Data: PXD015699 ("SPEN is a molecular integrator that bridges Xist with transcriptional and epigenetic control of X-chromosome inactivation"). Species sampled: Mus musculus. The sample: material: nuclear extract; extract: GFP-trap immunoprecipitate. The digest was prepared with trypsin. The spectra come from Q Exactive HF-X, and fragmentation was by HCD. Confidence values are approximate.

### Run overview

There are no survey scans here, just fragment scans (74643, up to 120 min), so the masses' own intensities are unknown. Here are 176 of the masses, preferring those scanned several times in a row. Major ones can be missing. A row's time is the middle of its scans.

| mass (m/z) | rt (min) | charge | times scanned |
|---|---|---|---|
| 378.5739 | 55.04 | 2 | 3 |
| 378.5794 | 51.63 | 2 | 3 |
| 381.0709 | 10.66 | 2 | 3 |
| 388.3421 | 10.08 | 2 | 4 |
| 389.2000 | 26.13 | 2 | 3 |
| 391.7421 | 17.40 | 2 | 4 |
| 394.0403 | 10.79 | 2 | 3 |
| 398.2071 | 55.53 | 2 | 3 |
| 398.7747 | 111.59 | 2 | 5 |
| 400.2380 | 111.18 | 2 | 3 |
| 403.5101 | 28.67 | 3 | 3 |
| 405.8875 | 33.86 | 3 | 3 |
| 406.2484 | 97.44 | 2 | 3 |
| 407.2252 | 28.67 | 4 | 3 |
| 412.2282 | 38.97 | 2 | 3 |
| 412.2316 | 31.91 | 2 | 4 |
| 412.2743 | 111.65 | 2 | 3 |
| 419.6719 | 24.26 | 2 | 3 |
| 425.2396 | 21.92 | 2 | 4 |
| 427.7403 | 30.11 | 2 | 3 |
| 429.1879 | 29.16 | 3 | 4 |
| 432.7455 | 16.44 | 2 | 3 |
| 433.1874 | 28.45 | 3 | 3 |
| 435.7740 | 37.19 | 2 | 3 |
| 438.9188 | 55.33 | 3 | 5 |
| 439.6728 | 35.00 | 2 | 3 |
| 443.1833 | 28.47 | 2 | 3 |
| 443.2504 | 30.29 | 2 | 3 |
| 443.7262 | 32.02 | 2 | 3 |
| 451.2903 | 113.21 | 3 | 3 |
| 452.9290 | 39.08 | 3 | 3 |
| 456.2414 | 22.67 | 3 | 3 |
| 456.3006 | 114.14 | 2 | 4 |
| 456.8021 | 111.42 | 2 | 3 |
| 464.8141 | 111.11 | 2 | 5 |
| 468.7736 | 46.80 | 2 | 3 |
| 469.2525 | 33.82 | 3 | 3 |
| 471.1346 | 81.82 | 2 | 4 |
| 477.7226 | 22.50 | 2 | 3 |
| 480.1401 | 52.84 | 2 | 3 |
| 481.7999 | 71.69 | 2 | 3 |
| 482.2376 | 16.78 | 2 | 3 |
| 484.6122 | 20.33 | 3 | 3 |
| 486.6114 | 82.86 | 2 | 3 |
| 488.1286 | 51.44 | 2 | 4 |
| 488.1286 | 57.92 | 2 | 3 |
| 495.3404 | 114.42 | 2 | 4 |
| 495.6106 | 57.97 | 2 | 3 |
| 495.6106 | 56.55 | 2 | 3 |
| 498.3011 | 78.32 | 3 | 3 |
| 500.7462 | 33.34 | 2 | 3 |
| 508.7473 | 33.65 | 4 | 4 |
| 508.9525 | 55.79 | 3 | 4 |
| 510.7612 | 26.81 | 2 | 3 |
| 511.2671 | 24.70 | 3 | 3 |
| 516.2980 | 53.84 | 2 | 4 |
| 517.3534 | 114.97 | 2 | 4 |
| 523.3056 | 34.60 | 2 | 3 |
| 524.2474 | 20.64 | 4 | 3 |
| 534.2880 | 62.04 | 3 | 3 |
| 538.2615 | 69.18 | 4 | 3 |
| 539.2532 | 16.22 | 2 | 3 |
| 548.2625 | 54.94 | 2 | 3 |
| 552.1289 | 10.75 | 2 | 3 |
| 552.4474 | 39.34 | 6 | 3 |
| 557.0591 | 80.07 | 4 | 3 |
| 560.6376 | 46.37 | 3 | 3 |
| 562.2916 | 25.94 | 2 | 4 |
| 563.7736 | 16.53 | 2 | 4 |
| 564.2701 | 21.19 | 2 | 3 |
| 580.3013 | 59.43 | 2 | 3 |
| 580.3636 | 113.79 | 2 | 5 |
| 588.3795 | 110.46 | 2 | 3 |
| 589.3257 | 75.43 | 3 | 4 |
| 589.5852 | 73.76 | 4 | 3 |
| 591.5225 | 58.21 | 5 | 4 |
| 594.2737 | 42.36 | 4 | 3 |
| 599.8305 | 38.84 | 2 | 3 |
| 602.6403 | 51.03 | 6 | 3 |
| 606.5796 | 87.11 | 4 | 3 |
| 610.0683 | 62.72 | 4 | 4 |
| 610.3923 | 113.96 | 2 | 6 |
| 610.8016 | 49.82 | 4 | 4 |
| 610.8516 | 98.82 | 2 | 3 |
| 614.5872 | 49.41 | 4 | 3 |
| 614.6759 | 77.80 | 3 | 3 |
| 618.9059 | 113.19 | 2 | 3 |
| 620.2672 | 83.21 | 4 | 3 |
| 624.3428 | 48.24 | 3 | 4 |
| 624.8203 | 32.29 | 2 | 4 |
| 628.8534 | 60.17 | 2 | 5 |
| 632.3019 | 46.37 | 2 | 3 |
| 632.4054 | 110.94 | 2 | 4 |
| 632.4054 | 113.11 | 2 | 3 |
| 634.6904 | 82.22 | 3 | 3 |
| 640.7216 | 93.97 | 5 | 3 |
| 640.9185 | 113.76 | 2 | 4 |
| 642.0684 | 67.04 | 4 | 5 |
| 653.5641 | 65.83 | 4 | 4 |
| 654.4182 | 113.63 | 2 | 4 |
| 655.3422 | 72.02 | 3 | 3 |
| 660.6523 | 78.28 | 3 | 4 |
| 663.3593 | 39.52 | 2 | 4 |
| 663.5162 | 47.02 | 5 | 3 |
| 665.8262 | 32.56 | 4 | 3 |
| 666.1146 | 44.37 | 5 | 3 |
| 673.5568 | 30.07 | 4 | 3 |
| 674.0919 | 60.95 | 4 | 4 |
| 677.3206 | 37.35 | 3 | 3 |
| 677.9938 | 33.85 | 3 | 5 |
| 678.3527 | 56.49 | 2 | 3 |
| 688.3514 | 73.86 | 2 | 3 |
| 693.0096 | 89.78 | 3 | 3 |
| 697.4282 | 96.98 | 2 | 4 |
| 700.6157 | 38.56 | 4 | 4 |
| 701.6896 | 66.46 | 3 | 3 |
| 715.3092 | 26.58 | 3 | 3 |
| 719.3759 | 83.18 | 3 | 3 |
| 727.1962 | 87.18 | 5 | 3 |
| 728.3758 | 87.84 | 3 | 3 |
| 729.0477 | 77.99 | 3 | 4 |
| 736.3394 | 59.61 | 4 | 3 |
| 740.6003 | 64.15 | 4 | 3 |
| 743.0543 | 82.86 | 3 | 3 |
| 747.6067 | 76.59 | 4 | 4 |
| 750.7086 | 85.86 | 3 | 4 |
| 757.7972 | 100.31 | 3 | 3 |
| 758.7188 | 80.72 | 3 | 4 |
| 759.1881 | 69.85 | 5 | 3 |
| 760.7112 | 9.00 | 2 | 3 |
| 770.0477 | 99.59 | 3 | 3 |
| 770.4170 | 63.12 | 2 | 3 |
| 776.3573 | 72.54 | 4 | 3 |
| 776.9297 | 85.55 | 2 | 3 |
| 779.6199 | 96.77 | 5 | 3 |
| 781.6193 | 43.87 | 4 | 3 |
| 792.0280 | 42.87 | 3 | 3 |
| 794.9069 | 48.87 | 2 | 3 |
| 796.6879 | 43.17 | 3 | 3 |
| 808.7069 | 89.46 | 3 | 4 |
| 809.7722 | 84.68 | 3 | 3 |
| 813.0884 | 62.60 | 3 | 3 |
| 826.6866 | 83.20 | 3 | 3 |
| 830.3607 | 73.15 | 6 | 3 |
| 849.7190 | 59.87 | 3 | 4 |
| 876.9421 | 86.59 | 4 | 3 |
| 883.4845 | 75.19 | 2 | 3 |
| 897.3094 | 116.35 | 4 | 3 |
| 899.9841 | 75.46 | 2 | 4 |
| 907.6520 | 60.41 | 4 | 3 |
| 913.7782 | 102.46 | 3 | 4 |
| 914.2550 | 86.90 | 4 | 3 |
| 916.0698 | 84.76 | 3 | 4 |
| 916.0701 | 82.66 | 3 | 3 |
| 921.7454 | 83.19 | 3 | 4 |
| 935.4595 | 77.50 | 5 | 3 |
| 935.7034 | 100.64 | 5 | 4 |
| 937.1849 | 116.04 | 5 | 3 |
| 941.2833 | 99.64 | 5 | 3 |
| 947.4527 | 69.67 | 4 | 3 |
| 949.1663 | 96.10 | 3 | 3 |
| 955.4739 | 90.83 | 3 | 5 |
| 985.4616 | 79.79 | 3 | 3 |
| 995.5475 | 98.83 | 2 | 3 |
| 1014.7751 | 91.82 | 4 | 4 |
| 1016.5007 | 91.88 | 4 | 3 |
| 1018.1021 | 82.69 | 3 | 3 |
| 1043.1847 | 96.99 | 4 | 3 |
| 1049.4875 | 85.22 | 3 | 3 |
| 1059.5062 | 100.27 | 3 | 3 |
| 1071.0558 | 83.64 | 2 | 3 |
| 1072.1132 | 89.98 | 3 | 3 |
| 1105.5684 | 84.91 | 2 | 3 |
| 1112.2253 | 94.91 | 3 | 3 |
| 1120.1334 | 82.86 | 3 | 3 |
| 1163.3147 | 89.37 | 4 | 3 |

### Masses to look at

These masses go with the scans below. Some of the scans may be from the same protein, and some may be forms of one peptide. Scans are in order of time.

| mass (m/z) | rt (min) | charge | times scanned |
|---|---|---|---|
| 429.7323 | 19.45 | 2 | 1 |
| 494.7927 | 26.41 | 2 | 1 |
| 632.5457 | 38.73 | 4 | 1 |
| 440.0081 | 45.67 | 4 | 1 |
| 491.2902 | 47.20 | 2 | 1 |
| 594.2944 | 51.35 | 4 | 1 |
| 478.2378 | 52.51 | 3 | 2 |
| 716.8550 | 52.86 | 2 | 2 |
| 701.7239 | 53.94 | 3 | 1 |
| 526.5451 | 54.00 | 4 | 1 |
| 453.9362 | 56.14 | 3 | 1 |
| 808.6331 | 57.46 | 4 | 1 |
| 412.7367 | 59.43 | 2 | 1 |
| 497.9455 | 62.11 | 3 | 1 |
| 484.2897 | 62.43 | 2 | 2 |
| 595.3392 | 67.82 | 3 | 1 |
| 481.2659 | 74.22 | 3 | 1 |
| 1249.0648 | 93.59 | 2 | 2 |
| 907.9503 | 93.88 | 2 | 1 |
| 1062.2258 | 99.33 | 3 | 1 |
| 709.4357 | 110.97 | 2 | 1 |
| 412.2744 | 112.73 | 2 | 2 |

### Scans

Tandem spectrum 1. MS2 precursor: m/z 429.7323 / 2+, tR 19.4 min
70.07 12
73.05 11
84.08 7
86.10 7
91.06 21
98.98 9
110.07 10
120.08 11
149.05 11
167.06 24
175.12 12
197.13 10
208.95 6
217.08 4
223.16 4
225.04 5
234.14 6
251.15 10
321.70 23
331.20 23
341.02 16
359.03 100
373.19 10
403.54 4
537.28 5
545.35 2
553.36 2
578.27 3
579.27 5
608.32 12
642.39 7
Best hit: LHAGAAYR (0.99)
From: POU domain, class 3, transcription factor 1 (Pou3f1, P21952)
Assignments:
  175.12 y(1)
  608.32 y(6)
  110.07 imm H
  373.19 y(7)(2+)
  251.15 b(2)
  86.10 imm L/I
  537.28 y(5)
  223.16 a(2)

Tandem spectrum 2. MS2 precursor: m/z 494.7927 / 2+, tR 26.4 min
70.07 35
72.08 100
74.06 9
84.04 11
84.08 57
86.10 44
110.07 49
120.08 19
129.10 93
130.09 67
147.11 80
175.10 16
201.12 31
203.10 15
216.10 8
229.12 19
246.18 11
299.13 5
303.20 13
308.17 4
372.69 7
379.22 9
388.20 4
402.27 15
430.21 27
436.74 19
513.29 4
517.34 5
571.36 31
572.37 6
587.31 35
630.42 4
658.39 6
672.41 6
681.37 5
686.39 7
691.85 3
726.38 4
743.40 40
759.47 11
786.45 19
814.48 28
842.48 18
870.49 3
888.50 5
Best hit: RTSIEVGVK (0.99)
From: POU domain, class 3, transcription factor 1 (Pou3f1, P21952)
Assignments:
  72.08 imm V
  129.10 y(1)-H2O
  147.11 y(1)
  130.09 y(1)-NH3
  84.08 imm K-NH3
  86.10 imm L/I
  743.40 b(7)
  587.31 b(5)
  201.12 internal SI
  814.48 y(8)-H2O
  229.12 internal EV
  842.48 b(8)
  402.27 y(4)
  303.20 y(3)
  84.04 imm E-H2O
  246.18 y(2)
  74.06 imm T
  686.39 b(6)
  658.39 a(6)
  726.38 b(7)-NH3

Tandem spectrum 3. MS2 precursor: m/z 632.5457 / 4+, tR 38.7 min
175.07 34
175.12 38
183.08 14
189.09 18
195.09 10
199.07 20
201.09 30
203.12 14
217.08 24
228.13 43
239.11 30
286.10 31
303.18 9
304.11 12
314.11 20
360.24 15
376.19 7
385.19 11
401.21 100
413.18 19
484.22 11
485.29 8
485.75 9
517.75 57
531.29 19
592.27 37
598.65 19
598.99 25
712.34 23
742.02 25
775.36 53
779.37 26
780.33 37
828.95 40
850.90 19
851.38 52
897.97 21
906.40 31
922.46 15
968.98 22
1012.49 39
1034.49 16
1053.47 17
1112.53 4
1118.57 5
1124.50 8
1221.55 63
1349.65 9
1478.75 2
Best hit: SSEAESGSSEVKKPAFMDEEVQR (0.99)
From: Small ribosomal subunit protein mS22 (Mrps22, Q9CXW2)
Assignments:
  1221.55 y(10)
  775.36 y(6)
  1012.49 y(18)(2+)
  175.12 y(1)
  175.07 b(2)
  906.40 y(7)
  286.10 b(3)-H2O
  742.02 y(20)(3+)
  968.98 y(17)(2+)
  531.29 y(4)
  1053.47 y(8)
  304.11 b(3)
  303.18 y(2)
  1349.65 y(11)
  1124.50 y(9)
  1112.53 y(20)(2+)

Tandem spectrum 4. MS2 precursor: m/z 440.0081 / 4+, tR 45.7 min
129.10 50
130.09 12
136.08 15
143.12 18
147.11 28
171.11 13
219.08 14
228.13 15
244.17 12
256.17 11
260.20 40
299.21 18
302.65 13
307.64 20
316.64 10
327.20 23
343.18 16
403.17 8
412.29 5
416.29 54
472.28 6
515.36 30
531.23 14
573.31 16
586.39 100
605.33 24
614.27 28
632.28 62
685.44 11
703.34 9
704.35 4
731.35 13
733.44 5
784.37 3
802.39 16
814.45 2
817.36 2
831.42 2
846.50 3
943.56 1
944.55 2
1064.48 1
Best hit: TFRPAIQPLKPPTYK (0.90)
From: Small ribosomal subunit protein mS22 (Mrps22, Q9CXW2)
Assignments:
  129.10 y(1)-H2O
  147.11 y(1)
  605.33 y(5)
  573.31 b(5)
  136.08 imm Y
  130.09 y(1)-NH3
  472.28 y(8)(2+)
  846.50 y(7)
  814.45 b(7)
  943.56 y(8)
Further peaks fit a co-eluting peptide: DMRQTVAVGVIK, 3+, precursor 439.58. Ions: y(2) 260.20, b(3) 403.17, y(4) 416.29, y(5) 515.36, b(4) 531.23, y(6) 586.39, b(5) 632.28, b(6) 731.35, b(7) 802.39

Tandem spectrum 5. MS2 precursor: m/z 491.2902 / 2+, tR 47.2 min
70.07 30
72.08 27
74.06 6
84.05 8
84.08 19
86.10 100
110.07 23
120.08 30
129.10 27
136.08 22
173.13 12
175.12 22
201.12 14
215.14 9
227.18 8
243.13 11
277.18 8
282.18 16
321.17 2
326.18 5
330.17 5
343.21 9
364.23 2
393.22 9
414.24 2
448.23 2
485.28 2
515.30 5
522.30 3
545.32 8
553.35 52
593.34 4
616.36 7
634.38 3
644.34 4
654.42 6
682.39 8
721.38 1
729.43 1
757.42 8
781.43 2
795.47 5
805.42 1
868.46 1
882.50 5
Best hit: VSLEPLPAR (0.99)
From: Ubinuclein-2 (Ubn2, Q80WC1)
Assignments:
  86.10 imm L/I
  553.35 y(5)
  70.07 imm P
  72.08 imm V
  175.12 y(1)
  282.18 b(3)-H2O
  201.12 internal SL
  173.13 internal SL-CO
  243.13 internal LE
  343.21 y(3)
  215.14 internal LE-CO
  682.39 y(6)
  84.05 imm E-H2O
  277.18 y(5)(2+)
  795.47 y(7)
  882.50 y(8)
  326.18 y(3)-NH3
  330.17 internal SLE

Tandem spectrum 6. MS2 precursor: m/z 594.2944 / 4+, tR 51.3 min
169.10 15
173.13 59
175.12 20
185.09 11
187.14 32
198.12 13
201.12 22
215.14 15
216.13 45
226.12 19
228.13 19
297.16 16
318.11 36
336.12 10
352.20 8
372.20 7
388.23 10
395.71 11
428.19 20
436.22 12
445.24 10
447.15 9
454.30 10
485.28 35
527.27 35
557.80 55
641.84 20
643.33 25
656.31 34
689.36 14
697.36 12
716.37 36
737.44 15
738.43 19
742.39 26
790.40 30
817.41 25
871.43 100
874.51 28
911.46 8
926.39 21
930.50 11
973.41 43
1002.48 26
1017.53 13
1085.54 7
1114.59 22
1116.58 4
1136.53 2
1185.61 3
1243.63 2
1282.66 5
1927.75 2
Best hit: SIYGDAEVQEPAPSLTPSRGDGK (0.90)
From: MISP family member 3 (Misp3, A0A087WQ89)
Assignments:
  173.13 a(2)
  557.80 y(11)(2+)
  716.37 y(7)
  817.41 y(8)
  1114.59 y(11)
  201.12 b(2)
  641.84 y(13)(2+)
  1017.53 y(10)
  697.36 y(14)-H2O(2+)
  930.50 y(9)
  336.12 internal YGD
  372.20 y(11)(3+)
  1282.66 y(13)
  1185.61 y(12)

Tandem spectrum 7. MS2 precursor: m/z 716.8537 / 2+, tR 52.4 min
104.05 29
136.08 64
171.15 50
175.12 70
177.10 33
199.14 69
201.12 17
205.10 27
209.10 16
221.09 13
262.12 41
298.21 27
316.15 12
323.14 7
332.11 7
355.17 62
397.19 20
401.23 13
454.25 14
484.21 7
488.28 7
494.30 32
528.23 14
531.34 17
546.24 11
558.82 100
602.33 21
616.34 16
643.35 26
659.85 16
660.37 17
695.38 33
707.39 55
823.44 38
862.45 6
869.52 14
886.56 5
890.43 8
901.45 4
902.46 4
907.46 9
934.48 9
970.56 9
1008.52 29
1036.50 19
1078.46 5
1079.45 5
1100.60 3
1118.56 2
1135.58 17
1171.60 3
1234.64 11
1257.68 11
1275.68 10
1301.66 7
Best hit: GFGYGQGAGALVHAQ (0.99)
From: Cysteine and glycine-rich protein 2 (Csrp2, P97314)
Assignments:
  136.08 imm Y
  355.17 y(3)
  262.12 b(3)
  823.44 y(9)
  695.38 y(7)
  177.10 a(2)
  1008.52 y(11)
  205.10 b(2)
  934.48 y(10)-NH3
Further peaks fit a co-eluting peptide: LSDETLLEISRR, 2+, precursor 716.39. Ions: y(1) 175.12, b(2) 201.12, b(3) 316.15, y(4) 531.34, b(5) 546.24, b(8) 901.45, b(11) 1257.68

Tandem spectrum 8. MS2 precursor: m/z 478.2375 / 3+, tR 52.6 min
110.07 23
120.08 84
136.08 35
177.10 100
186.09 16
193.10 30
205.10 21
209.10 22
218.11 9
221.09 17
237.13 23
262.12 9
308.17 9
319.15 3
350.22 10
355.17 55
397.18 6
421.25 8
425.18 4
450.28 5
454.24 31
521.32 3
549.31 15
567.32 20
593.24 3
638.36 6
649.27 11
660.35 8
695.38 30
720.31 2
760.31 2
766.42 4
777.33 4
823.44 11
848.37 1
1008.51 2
The same neutral mass as scan 7, in a different charge state and at about the same time. Recurring here: scan 7's b(2), b(3), y(3), y(7) and y(9).
Best hit: GFGYGQGAGALVHAQ (0.99)
From: Cysteine and glycine-rich protein 2 (Csrp2, P97314)
Assignments:
  177.10 a(2)
  120.08 imm F
  355.17 y(3)
  136.08 imm Y
  454.24 y(4)
  695.38 y(7)
  193.10 internal GY-CO
  237.13 internal VH
  110.07 imm H
  209.10 internal HA
  205.10 b(2)
  567.32 y(5)
  221.09 internal GY
  186.09 internal GQ
  649.27 b(7)-H2O
  823.44 y(9)
  350.22 internal LVH
  218.11 y(2)
  308.17 internal VHA
  262.12 b(3)
  421.25 internal ALVH
  638.36 y(6)
  397.18 a(4)
  425.18 b(4)
  766.42 y(8)
  777.33 b(9)-H2O
  720.31 b(8)-H2O
  848.37 b(10)-H2O

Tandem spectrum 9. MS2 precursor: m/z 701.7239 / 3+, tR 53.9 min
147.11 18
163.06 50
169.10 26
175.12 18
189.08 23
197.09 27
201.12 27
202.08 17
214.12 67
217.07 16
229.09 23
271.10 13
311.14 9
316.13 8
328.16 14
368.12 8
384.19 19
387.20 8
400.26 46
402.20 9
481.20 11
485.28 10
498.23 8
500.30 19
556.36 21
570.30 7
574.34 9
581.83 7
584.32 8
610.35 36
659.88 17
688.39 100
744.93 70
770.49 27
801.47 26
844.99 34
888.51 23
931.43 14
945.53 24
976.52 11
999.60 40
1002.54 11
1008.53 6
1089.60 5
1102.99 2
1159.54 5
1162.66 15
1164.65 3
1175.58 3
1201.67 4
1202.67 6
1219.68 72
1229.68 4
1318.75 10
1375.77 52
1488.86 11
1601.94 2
Best hit: VNNSSLIGVGYTQTLRPGVK (0.99)
From: Non-selective voltage-gated ion channel VDAC2 (Vdac2, Q60930)
Assignments:
  688.39 y(13)(2+)
  1219.68 y(11)
  744.93 y(14)(2+)
  214.12 b(2)
  1375.77 y(13)
  400.26 y(4)
  999.60 y(9)
  610.35 y(11)(2+)
  844.99 y(16)(2+)
  770.49 y(7)
  201.12 internal SL
  197.09 b(2)-NH3
  801.47 y(15)(2+)
  945.53 y(18)(2+)
  888.51 y(17)(2+)
  229.09 internal NN
  556.36 y(5)
  500.30 y(9)(2+)
  147.11 y(1)
  202.08 internal NS
  659.88 y(12)(2+)
  1162.66 y(10)
  328.16 b(3)
  1002.54 y(19)(2+)
  1488.86 y(14)
  1318.75 y(12)
  402.20 internal NSSL
  311.14 b(3)-NH3
  316.13 internal NNS
  581.83 y(10)(2+)
  1202.67 y(11)-H2O M+1
  1201.67 y(11)-H2O
  1601.94 y(15)

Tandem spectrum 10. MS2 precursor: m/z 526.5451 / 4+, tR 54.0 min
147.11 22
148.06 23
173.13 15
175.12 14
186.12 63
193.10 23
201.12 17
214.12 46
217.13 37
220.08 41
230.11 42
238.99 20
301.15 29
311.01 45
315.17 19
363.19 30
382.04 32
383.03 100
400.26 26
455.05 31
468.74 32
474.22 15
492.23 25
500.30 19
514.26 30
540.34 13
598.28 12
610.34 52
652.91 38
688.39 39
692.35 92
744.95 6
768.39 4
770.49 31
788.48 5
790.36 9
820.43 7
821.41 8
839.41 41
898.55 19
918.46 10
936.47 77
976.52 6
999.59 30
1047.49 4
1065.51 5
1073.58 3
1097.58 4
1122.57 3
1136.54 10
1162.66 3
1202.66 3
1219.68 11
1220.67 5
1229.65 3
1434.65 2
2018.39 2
The same neutral mass as scan 9, in a different charge state and at about the same time. Recurring here: scan 9's y(4), y(7), y(9), y(9)(2+), y(10), y(11), y(11)(2+) and y(13)(2+).
Best hit: VNNSSLIGVGYTQTLRPGVK (0.99)
From: Non-selective voltage-gated ion channel VDAC2 (Vdac2, Q60930)
Assignments:
  186.12 y(5)(3+)
  610.34 y(11)(2+)
  214.12 b(2)
  688.39 y(13)(2+)
  770.49 y(7)
  999.59 y(9)
  400.26 y(4)
  147.11 y(1)
  500.30 y(9)(2+)
  898.55 y(8)
  598.28 b(6)-NH3
  1219.68 y(11)
  768.39 b(8)-NH3
  1162.66 y(10)
  1202.66 y(11)-NH3
Further peaks fit a co-eluting peptide: NVTQAEPFSLETDK, 3+, precursor 526.93. Ions: b(3) 315.17, y(3) 363.19, y(4) 492.23, b(5) 514.26, y(6) 692.35, y(7) 839.41, y(8) 936.47, y(9) 1065.51, y(10) 1136.54

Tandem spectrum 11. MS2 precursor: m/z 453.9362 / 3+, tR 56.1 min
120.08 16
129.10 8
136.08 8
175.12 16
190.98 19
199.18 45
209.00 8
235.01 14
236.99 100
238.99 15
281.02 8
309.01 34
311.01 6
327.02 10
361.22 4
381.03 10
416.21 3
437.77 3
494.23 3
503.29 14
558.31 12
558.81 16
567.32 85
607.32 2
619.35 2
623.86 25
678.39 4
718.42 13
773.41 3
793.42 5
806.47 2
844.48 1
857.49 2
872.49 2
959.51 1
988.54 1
Best hit: LIQMRPFLVSR (0.99)
From: DNA polymerase delta subunit 2 (Pold2, O35654)
Assignments:
  567.32 y(9)(2+)
  199.18 a(2)
  623.86 y(10)(2+)
  120.08 imm F
  175.12 y(1)
  558.81 y(9)-NH3(2+)
  503.29 y(8)(2+)
  718.42 y(6)
  558.31 y(9)-H2O(2+)
  361.22 y(3)
  416.21 internal QMR
  437.77 y(7)(2+)
  857.49 y(7)-NH3
  988.54 y(8)-NH3

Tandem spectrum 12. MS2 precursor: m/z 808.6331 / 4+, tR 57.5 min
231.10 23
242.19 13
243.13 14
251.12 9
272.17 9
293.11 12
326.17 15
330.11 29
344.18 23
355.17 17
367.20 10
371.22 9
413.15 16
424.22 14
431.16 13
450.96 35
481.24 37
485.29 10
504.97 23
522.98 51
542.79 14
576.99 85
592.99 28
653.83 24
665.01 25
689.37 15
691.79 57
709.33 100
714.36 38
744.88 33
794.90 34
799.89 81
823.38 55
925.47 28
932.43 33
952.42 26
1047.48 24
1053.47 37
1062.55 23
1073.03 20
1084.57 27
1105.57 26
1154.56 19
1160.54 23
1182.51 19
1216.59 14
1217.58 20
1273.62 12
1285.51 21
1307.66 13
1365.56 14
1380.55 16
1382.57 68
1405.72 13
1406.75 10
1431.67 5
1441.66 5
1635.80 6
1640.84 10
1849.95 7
Best hit: IKETKEVYEGEVTELTPCETENPMGGYGK (0.99)
From: RuvB-like 1 (Ruvbl1, P60122)
Assignments:
  709.33 y(7)
  1382.57 y(13)
  691.79 y(13)(2+)
  823.38 y(8)
  1053.47 y(10)
  481.24 y(5)
  744.88 b(13)-H2O(2+)
  330.11 internal PCE
  925.47 b(16)(2+)
  952.42 y(9)
  653.83 b(11)(2+)
  231.10 internal ET
  344.18 internal TEL
  1285.51 y(12)
  1182.51 y(11)
  355.17 y(7)(2+)
  326.17 internal TEL-H2O
  424.22 y(4)
  243.13 internal EL
  1365.56 y(13)-NH3
  1405.72 b(12)
  431.16 internal TPCE
  242.19 b(2)
  293.11 internal YE
  367.20 y(3)
  371.22 b(3)
  1849.95 b(16)
  1635.80 b(14)

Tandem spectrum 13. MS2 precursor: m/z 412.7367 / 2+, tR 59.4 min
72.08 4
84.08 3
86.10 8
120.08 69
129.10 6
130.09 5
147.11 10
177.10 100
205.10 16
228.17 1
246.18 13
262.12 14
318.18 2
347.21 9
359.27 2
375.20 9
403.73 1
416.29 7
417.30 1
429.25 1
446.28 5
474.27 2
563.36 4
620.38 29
Best hit: GFGFGLVK (0.99)
From: Non-selective voltage-gated ion channel VDAC2 (Vdac2, Q60930)
Assignments:
  177.10 a(2)
  120.08 imm F
  620.38 y(6)
  205.10 b(2)
  262.12 b(3)
  246.18 y(2)
  147.11 y(1)
  375.20 internal GFGL
  86.10 imm L/I
  416.29 y(4)
  129.10 y(1)-H2O
  130.09 y(1)-NH3
  72.08 imm V
  563.36 y(5)
  84.08 imm K-NH3
  359.27 y(3)
  318.18 internal FGL
  228.17 y(2)-H2O
  403.73 parent-H2O(2+)

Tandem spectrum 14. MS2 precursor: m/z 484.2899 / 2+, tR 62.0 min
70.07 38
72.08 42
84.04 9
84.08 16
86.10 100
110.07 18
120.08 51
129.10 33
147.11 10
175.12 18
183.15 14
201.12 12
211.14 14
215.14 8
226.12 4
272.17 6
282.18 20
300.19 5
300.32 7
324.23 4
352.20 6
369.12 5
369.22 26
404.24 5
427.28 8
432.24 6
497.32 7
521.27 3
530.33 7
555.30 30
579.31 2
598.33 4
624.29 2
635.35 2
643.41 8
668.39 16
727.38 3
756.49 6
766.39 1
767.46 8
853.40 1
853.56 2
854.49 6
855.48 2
Best hit: LSVIWPPR (0.99)
From: MISP family member 3 (Misp3, A0A087WQ89)
Assignments:
  86.10 imm L/I
  72.08 imm V
  70.07 imm P
  555.30 y(4)
  369.22 y(3)
  282.18 b(3)-H2O
  175.12 y(1)
  668.39 y(5)
  201.12 b(2)
  767.46 y(6)
  272.17 y(2)
  854.49 y(7)
  352.20 y(3)-NH3
  300.19 b(3)

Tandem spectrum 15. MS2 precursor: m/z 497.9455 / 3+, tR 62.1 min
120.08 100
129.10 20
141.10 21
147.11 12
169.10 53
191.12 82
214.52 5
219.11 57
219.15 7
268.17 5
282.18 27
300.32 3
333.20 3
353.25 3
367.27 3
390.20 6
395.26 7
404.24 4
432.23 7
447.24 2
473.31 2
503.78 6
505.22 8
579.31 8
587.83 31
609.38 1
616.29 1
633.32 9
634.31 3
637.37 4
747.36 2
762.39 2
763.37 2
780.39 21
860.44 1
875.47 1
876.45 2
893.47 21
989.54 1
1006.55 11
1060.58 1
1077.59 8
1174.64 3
Best hit: AFVPAILFKDNEK (0.99)
From: Regulator of nonsense transcripts 2 (Upf2, A2AT37)
Assignments:
  120.08 imm F
  191.12 a(2)
  219.11 b(2)
  169.10 internal PA
  587.83 y(10)(2+)
  282.18 internal PAI
  780.39 y(6)
  893.47 y(7)
  141.10 internal PA-CO
  129.10 y(1)-H2O
  147.11 y(1)
  1006.55 y(8)
  633.32 y(5)
  1077.59 y(9)
  505.22 y(4)
  395.26 internal PAIL
  503.78 y(8)(2+)
  390.20 y(3)
  268.17 internal VPA
  637.37 y(11)(2+)
  1174.64 y(10)
  763.37 y(6)-NH3
  876.45 y(7)-NH3
  447.24 y(7)(2+)
  762.39 y(6)-H2O
  875.47 y(7)-H2O
  616.29 y(5)-NH3
  989.54 y(8)-NH3

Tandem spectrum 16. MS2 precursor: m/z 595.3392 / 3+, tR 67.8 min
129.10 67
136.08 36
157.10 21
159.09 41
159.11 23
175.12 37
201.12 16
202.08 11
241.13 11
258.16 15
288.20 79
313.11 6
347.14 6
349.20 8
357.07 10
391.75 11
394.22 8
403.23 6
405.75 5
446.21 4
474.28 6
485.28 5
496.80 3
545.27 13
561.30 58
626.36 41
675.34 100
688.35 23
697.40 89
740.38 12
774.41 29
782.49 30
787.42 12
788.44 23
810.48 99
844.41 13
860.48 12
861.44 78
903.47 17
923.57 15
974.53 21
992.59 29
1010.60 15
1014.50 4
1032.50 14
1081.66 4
Best hit: ALRLGDAILSVNGTDLR (0.99)
From: Beta-2-syntrophin (Sntb2, Q61235)
Assignments:
  675.34 y(6)
  810.48 b(8)
  697.40 b(7)
  288.20 y(2)
  861.44 y(8)
  561.30 y(5)
  626.36 b(6)
  175.12 y(1)
  782.49 a(8)
  992.59 b(10)-H2O
  774.41 y(7)
  974.53 y(9)
  201.12 internal LS
  923.57 b(9)
  1010.60 b(10)
  844.41 y(8)-NH3
  349.20 b(7)(2+)
  403.23 y(3)
  405.75 b(8)(2+)
  496.80 b(10)-H2O(2+)

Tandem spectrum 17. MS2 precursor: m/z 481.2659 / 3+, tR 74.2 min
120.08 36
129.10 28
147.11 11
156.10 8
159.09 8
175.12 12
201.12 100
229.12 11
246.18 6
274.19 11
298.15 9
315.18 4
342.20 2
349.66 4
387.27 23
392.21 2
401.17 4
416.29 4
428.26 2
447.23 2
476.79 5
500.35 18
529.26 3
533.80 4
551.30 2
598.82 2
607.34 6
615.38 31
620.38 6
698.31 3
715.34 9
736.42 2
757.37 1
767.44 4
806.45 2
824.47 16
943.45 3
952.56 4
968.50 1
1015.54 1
Compared with scan 13, the neutral mass is about 617.32 Da heavier. Shared peaks include scan 13's y(1), y(2), y(4) and y(6).
Best hit: DIFNKGFGFGLVK (0.99)
From: Non-selective voltage-gated ion channel VDAC2 (Vdac2, Q60930)
Assignments:
  201.12 a(2)
  120.08 imm F
  129.10 y(1)-H2O
  824.47 y(8)
  147.11 y(1)
  229.12 b(2)
  620.38 y(6)
  607.34 y(11)(2+)
  246.18 y(2)
  476.79 y(9)(2+)
  416.29 y(4)
  952.56 y(9)
  533.80 y(10)(2+)
  767.44 y(7)
  598.82 y(11)-NH3(2+)
  447.23 internal FNKG

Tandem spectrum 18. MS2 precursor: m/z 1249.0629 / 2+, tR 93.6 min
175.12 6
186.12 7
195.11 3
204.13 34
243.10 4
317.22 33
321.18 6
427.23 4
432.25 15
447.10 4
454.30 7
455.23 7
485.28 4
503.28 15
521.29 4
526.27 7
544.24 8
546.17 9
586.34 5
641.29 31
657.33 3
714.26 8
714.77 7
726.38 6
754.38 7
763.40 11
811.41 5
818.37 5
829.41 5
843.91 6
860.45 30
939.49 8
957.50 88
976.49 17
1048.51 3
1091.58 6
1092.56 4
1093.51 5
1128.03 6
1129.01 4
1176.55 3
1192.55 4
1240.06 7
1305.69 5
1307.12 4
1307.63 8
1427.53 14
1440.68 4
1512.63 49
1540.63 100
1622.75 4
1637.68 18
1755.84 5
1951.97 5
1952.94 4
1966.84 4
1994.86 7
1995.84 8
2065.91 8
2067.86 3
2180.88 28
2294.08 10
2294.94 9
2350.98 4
Best hit: AECCVPVCPRPM[+15.9949]CIPPPYADLGK with a sodium ion in place of a proton (+21.982 Da); the site is not settled (0.40) or something else (0.60)
From: Non-selective voltage-gated ion channel VDAC2 (Vdac2, Q60930), if the peptide is right
Assignments:
  1540.63 b(14)
  957.50 y(9)
  1512.63 a(14)
  204.13 y(2)
  317.22 y(3)
  641.29 internal PPPYAD
  860.45 y(8)
  1637.68 b(15)
  976.49 y(18)-H2O(2+)
  432.25 y(4)
  503.28 y(5)
  1427.53 b(13)
  763.40 y(7)
  939.49 y(9)-H2O
  544.24 internal PPYAD
  186.12 y(2)-H2O
  1994.86 b(18)
  455.23 internal PPPY
  1240.06 parent-H2O(2+)
  1951.97 y(18)-H2O
  1755.84 y(16)-H2O
  1952.94 y(18)-NH3
  1966.84 a(18)
  195.11 internal PP
  657.33 internal PPYADL

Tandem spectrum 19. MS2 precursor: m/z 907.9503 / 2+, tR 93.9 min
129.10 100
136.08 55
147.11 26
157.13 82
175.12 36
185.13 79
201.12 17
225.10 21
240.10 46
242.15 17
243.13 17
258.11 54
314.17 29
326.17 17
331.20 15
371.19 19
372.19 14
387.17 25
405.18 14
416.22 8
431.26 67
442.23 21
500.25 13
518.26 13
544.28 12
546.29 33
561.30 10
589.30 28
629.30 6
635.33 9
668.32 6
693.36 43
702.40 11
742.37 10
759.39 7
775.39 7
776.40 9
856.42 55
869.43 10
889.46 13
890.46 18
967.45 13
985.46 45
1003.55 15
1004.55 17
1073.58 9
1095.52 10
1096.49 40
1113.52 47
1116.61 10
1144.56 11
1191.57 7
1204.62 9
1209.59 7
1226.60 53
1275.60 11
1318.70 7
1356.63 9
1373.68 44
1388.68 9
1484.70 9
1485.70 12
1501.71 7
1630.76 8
Best hit: ALEQFLQEYFDGNLK (0.99)
From: Protein disulfide-isomerase A3 (Pdia3, P27773)
Assignments:
  129.10 y(1)-H2O
  157.13 a(2)
  185.13 b(2)
  431.26 y(4)
  136.08 imm Y
  856.42 y(7)
  258.11 internal EQ
  1226.60 y(10)
  1113.52 y(9)
  240.10 internal EQ-H2O
  985.46 y(8)
  1373.68 y(11)
  693.36 y(6)
  1096.49 y(9)-NH3
  546.29 y(5)
  314.17 b(3)
  589.30 b(5)
  147.11 y(1)
  387.17 internal EQF-H2O
  442.23 b(4)
  371.19 internal LEQ
  242.15 internal LQ
  243.13 internal LE
  405.18 internal EQF
  967.45 y(8)-H2O
  1485.70 y(12)-NH3 M+1
  1095.52 y(9)-H2O
  561.30 a(5)
  742.37 y(12)-H2O(2+)
  1484.70 y(12)-NH3
  1630.76 y(13)
  1209.59 y(10)-NH3

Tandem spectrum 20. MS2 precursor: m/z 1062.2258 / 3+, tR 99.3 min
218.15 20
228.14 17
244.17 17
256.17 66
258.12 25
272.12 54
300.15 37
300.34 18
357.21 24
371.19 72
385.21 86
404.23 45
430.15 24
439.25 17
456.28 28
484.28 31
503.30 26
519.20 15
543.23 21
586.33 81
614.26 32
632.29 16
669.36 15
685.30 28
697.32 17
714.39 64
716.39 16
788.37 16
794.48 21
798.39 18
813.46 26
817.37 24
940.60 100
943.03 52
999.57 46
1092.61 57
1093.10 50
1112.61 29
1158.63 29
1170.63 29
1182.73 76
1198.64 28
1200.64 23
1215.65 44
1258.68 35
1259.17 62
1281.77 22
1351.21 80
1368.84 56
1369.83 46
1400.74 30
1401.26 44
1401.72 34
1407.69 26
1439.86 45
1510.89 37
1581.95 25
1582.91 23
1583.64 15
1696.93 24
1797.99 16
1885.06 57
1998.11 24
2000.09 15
Best hit: IAAEVGQSNMWISTDAAASVLEPLKVVWAK (0.99)
From: Bromodomain-containing protein 1 (Brd1, G5E8P1)
Assignments:
  940.60 y(8)
  385.21 b(4)
  1351.21 y(25)(2+)
  1182.73 y(10)
  371.19 internal AAEV
  256.17 b(3)
  1259.17 y(23)(2+) M+1
  1092.61 y(20)(2+)
  1885.06 y(18)
  1368.84 y(12)
  272.12 internal AAE
  943.03 y(18)(2+)
  999.57 y(19)(2+)
  1439.86 y(13)
  404.23 y(3)
  1510.89 y(14)
  300.15 internal AEV
  1258.68 y(23)(2+)
  484.28 b(5)
  1400.74 y(26)(2+)
  503.30 y(4)
  258.12 internal WA
  1581.95 y(15)
  1998.11 y(19)
  357.21 a(4)
  1696.93 y(16)
  1281.77 y(11)
  218.15 y(2)
  439.25 internal VLEP
  1797.99 y(17)
  669.36 b(7)
  519.20 internal SNMW

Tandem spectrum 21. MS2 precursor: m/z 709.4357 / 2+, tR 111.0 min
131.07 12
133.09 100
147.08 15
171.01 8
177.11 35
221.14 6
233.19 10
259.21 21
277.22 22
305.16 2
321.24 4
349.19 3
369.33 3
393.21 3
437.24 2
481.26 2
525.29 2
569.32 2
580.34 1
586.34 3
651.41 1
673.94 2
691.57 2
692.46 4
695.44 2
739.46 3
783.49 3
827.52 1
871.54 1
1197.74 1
Best hit: not identified

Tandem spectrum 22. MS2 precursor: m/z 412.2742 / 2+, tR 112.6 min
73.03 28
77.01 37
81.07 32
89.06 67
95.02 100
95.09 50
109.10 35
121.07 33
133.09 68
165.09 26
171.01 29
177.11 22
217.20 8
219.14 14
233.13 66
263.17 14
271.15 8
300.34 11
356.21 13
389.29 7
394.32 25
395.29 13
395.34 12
Best hit: no confident match

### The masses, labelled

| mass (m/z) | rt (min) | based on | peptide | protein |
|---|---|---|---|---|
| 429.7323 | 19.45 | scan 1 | LHAGAAYR | Pou3f1 |
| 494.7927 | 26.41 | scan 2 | RTSIEVGVK | Pou3f1 |
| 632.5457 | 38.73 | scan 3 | SSEAESGSSEVKKPAFMDEEVQR | Mrps22 |
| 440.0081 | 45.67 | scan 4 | TFRPAIQPLKPPTYK | Mrps22 |
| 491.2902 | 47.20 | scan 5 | VSLEPLPAR | Ubn2 |
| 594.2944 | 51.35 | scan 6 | SIYGDAEVQEPAPSLTPSRGDGK | Misp3 |
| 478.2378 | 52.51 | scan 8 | GFGYGQGAGALVHAQ | Csrp2 |
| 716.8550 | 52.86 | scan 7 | GFGYGQGAGALVHAQ | Csrp2 |
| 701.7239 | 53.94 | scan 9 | VNNSSLIGVGYTQTLRPGVK | Vdac2 |
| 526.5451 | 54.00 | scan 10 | VNNSSLIGVGYTQTLRPGVK | Vdac2 |
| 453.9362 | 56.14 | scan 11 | LIQMRPFLVSR | Pold2 |
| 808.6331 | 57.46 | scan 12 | IKETKEVYEGEVTELTPCETENPMGGYGK | Ruvbl1 |
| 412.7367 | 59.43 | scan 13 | GFGFGLVK | Vdac2 |
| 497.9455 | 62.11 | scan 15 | AFVPAILFKDNEK | Upf2 |
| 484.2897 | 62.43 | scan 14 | LSVIWPPR | Misp3 |
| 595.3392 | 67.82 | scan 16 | ALRLGDAILSVNGTDLR | Sntb2 |
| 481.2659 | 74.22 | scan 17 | DIFNKGFGFGLVK | Vdac2 |
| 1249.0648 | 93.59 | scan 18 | AECCVPVCPRPM[+15.9949]CIPPPYADLGK with a sodium ion in place of a proton (+21.982 Da) (unlocalised) (only a guess) | Vdac2, if the peptide is right |
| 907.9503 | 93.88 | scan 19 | ALEQFLQEYFDGNLK | Pdia3 |
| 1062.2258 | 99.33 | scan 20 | IAAEVGQSNMWISTDAAASVLEPLKVVWAK | Brd1 |
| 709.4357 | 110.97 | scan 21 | unlabelled | - |
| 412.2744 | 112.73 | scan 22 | probably an ethoxylated polymer, one of a series 44.026 Da apart in neutral mass | - |

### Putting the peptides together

- Scans 1 and 2: 2 peptides of POU domain, class 3, transcription factor 1 (Pou3f1, P21952). These scans cover residues 38-45 and 341-349 of its 449 residues.
- Scans 3 and 4: 2 peptides of Small ribosomal subunit protein mS22 (Mrps22, Q9CXW2). These scans cover residues 54-76 and 89-103 of its 359 residues.
- Scans 6 and 14: 2 peptides of MISP family member 3 (Misp3, A0A087WQ89). These scans cover residues 166-196 of its 206 residues.
- Scans 9, 10, 13 and 17: 3 peptides of Non-selective voltage-gated ion channel VDAC2 (Vdac2, Q60930). These scans cover residues 28-40 and 249-268 of its 295 residues. Scan 18 may belong here too.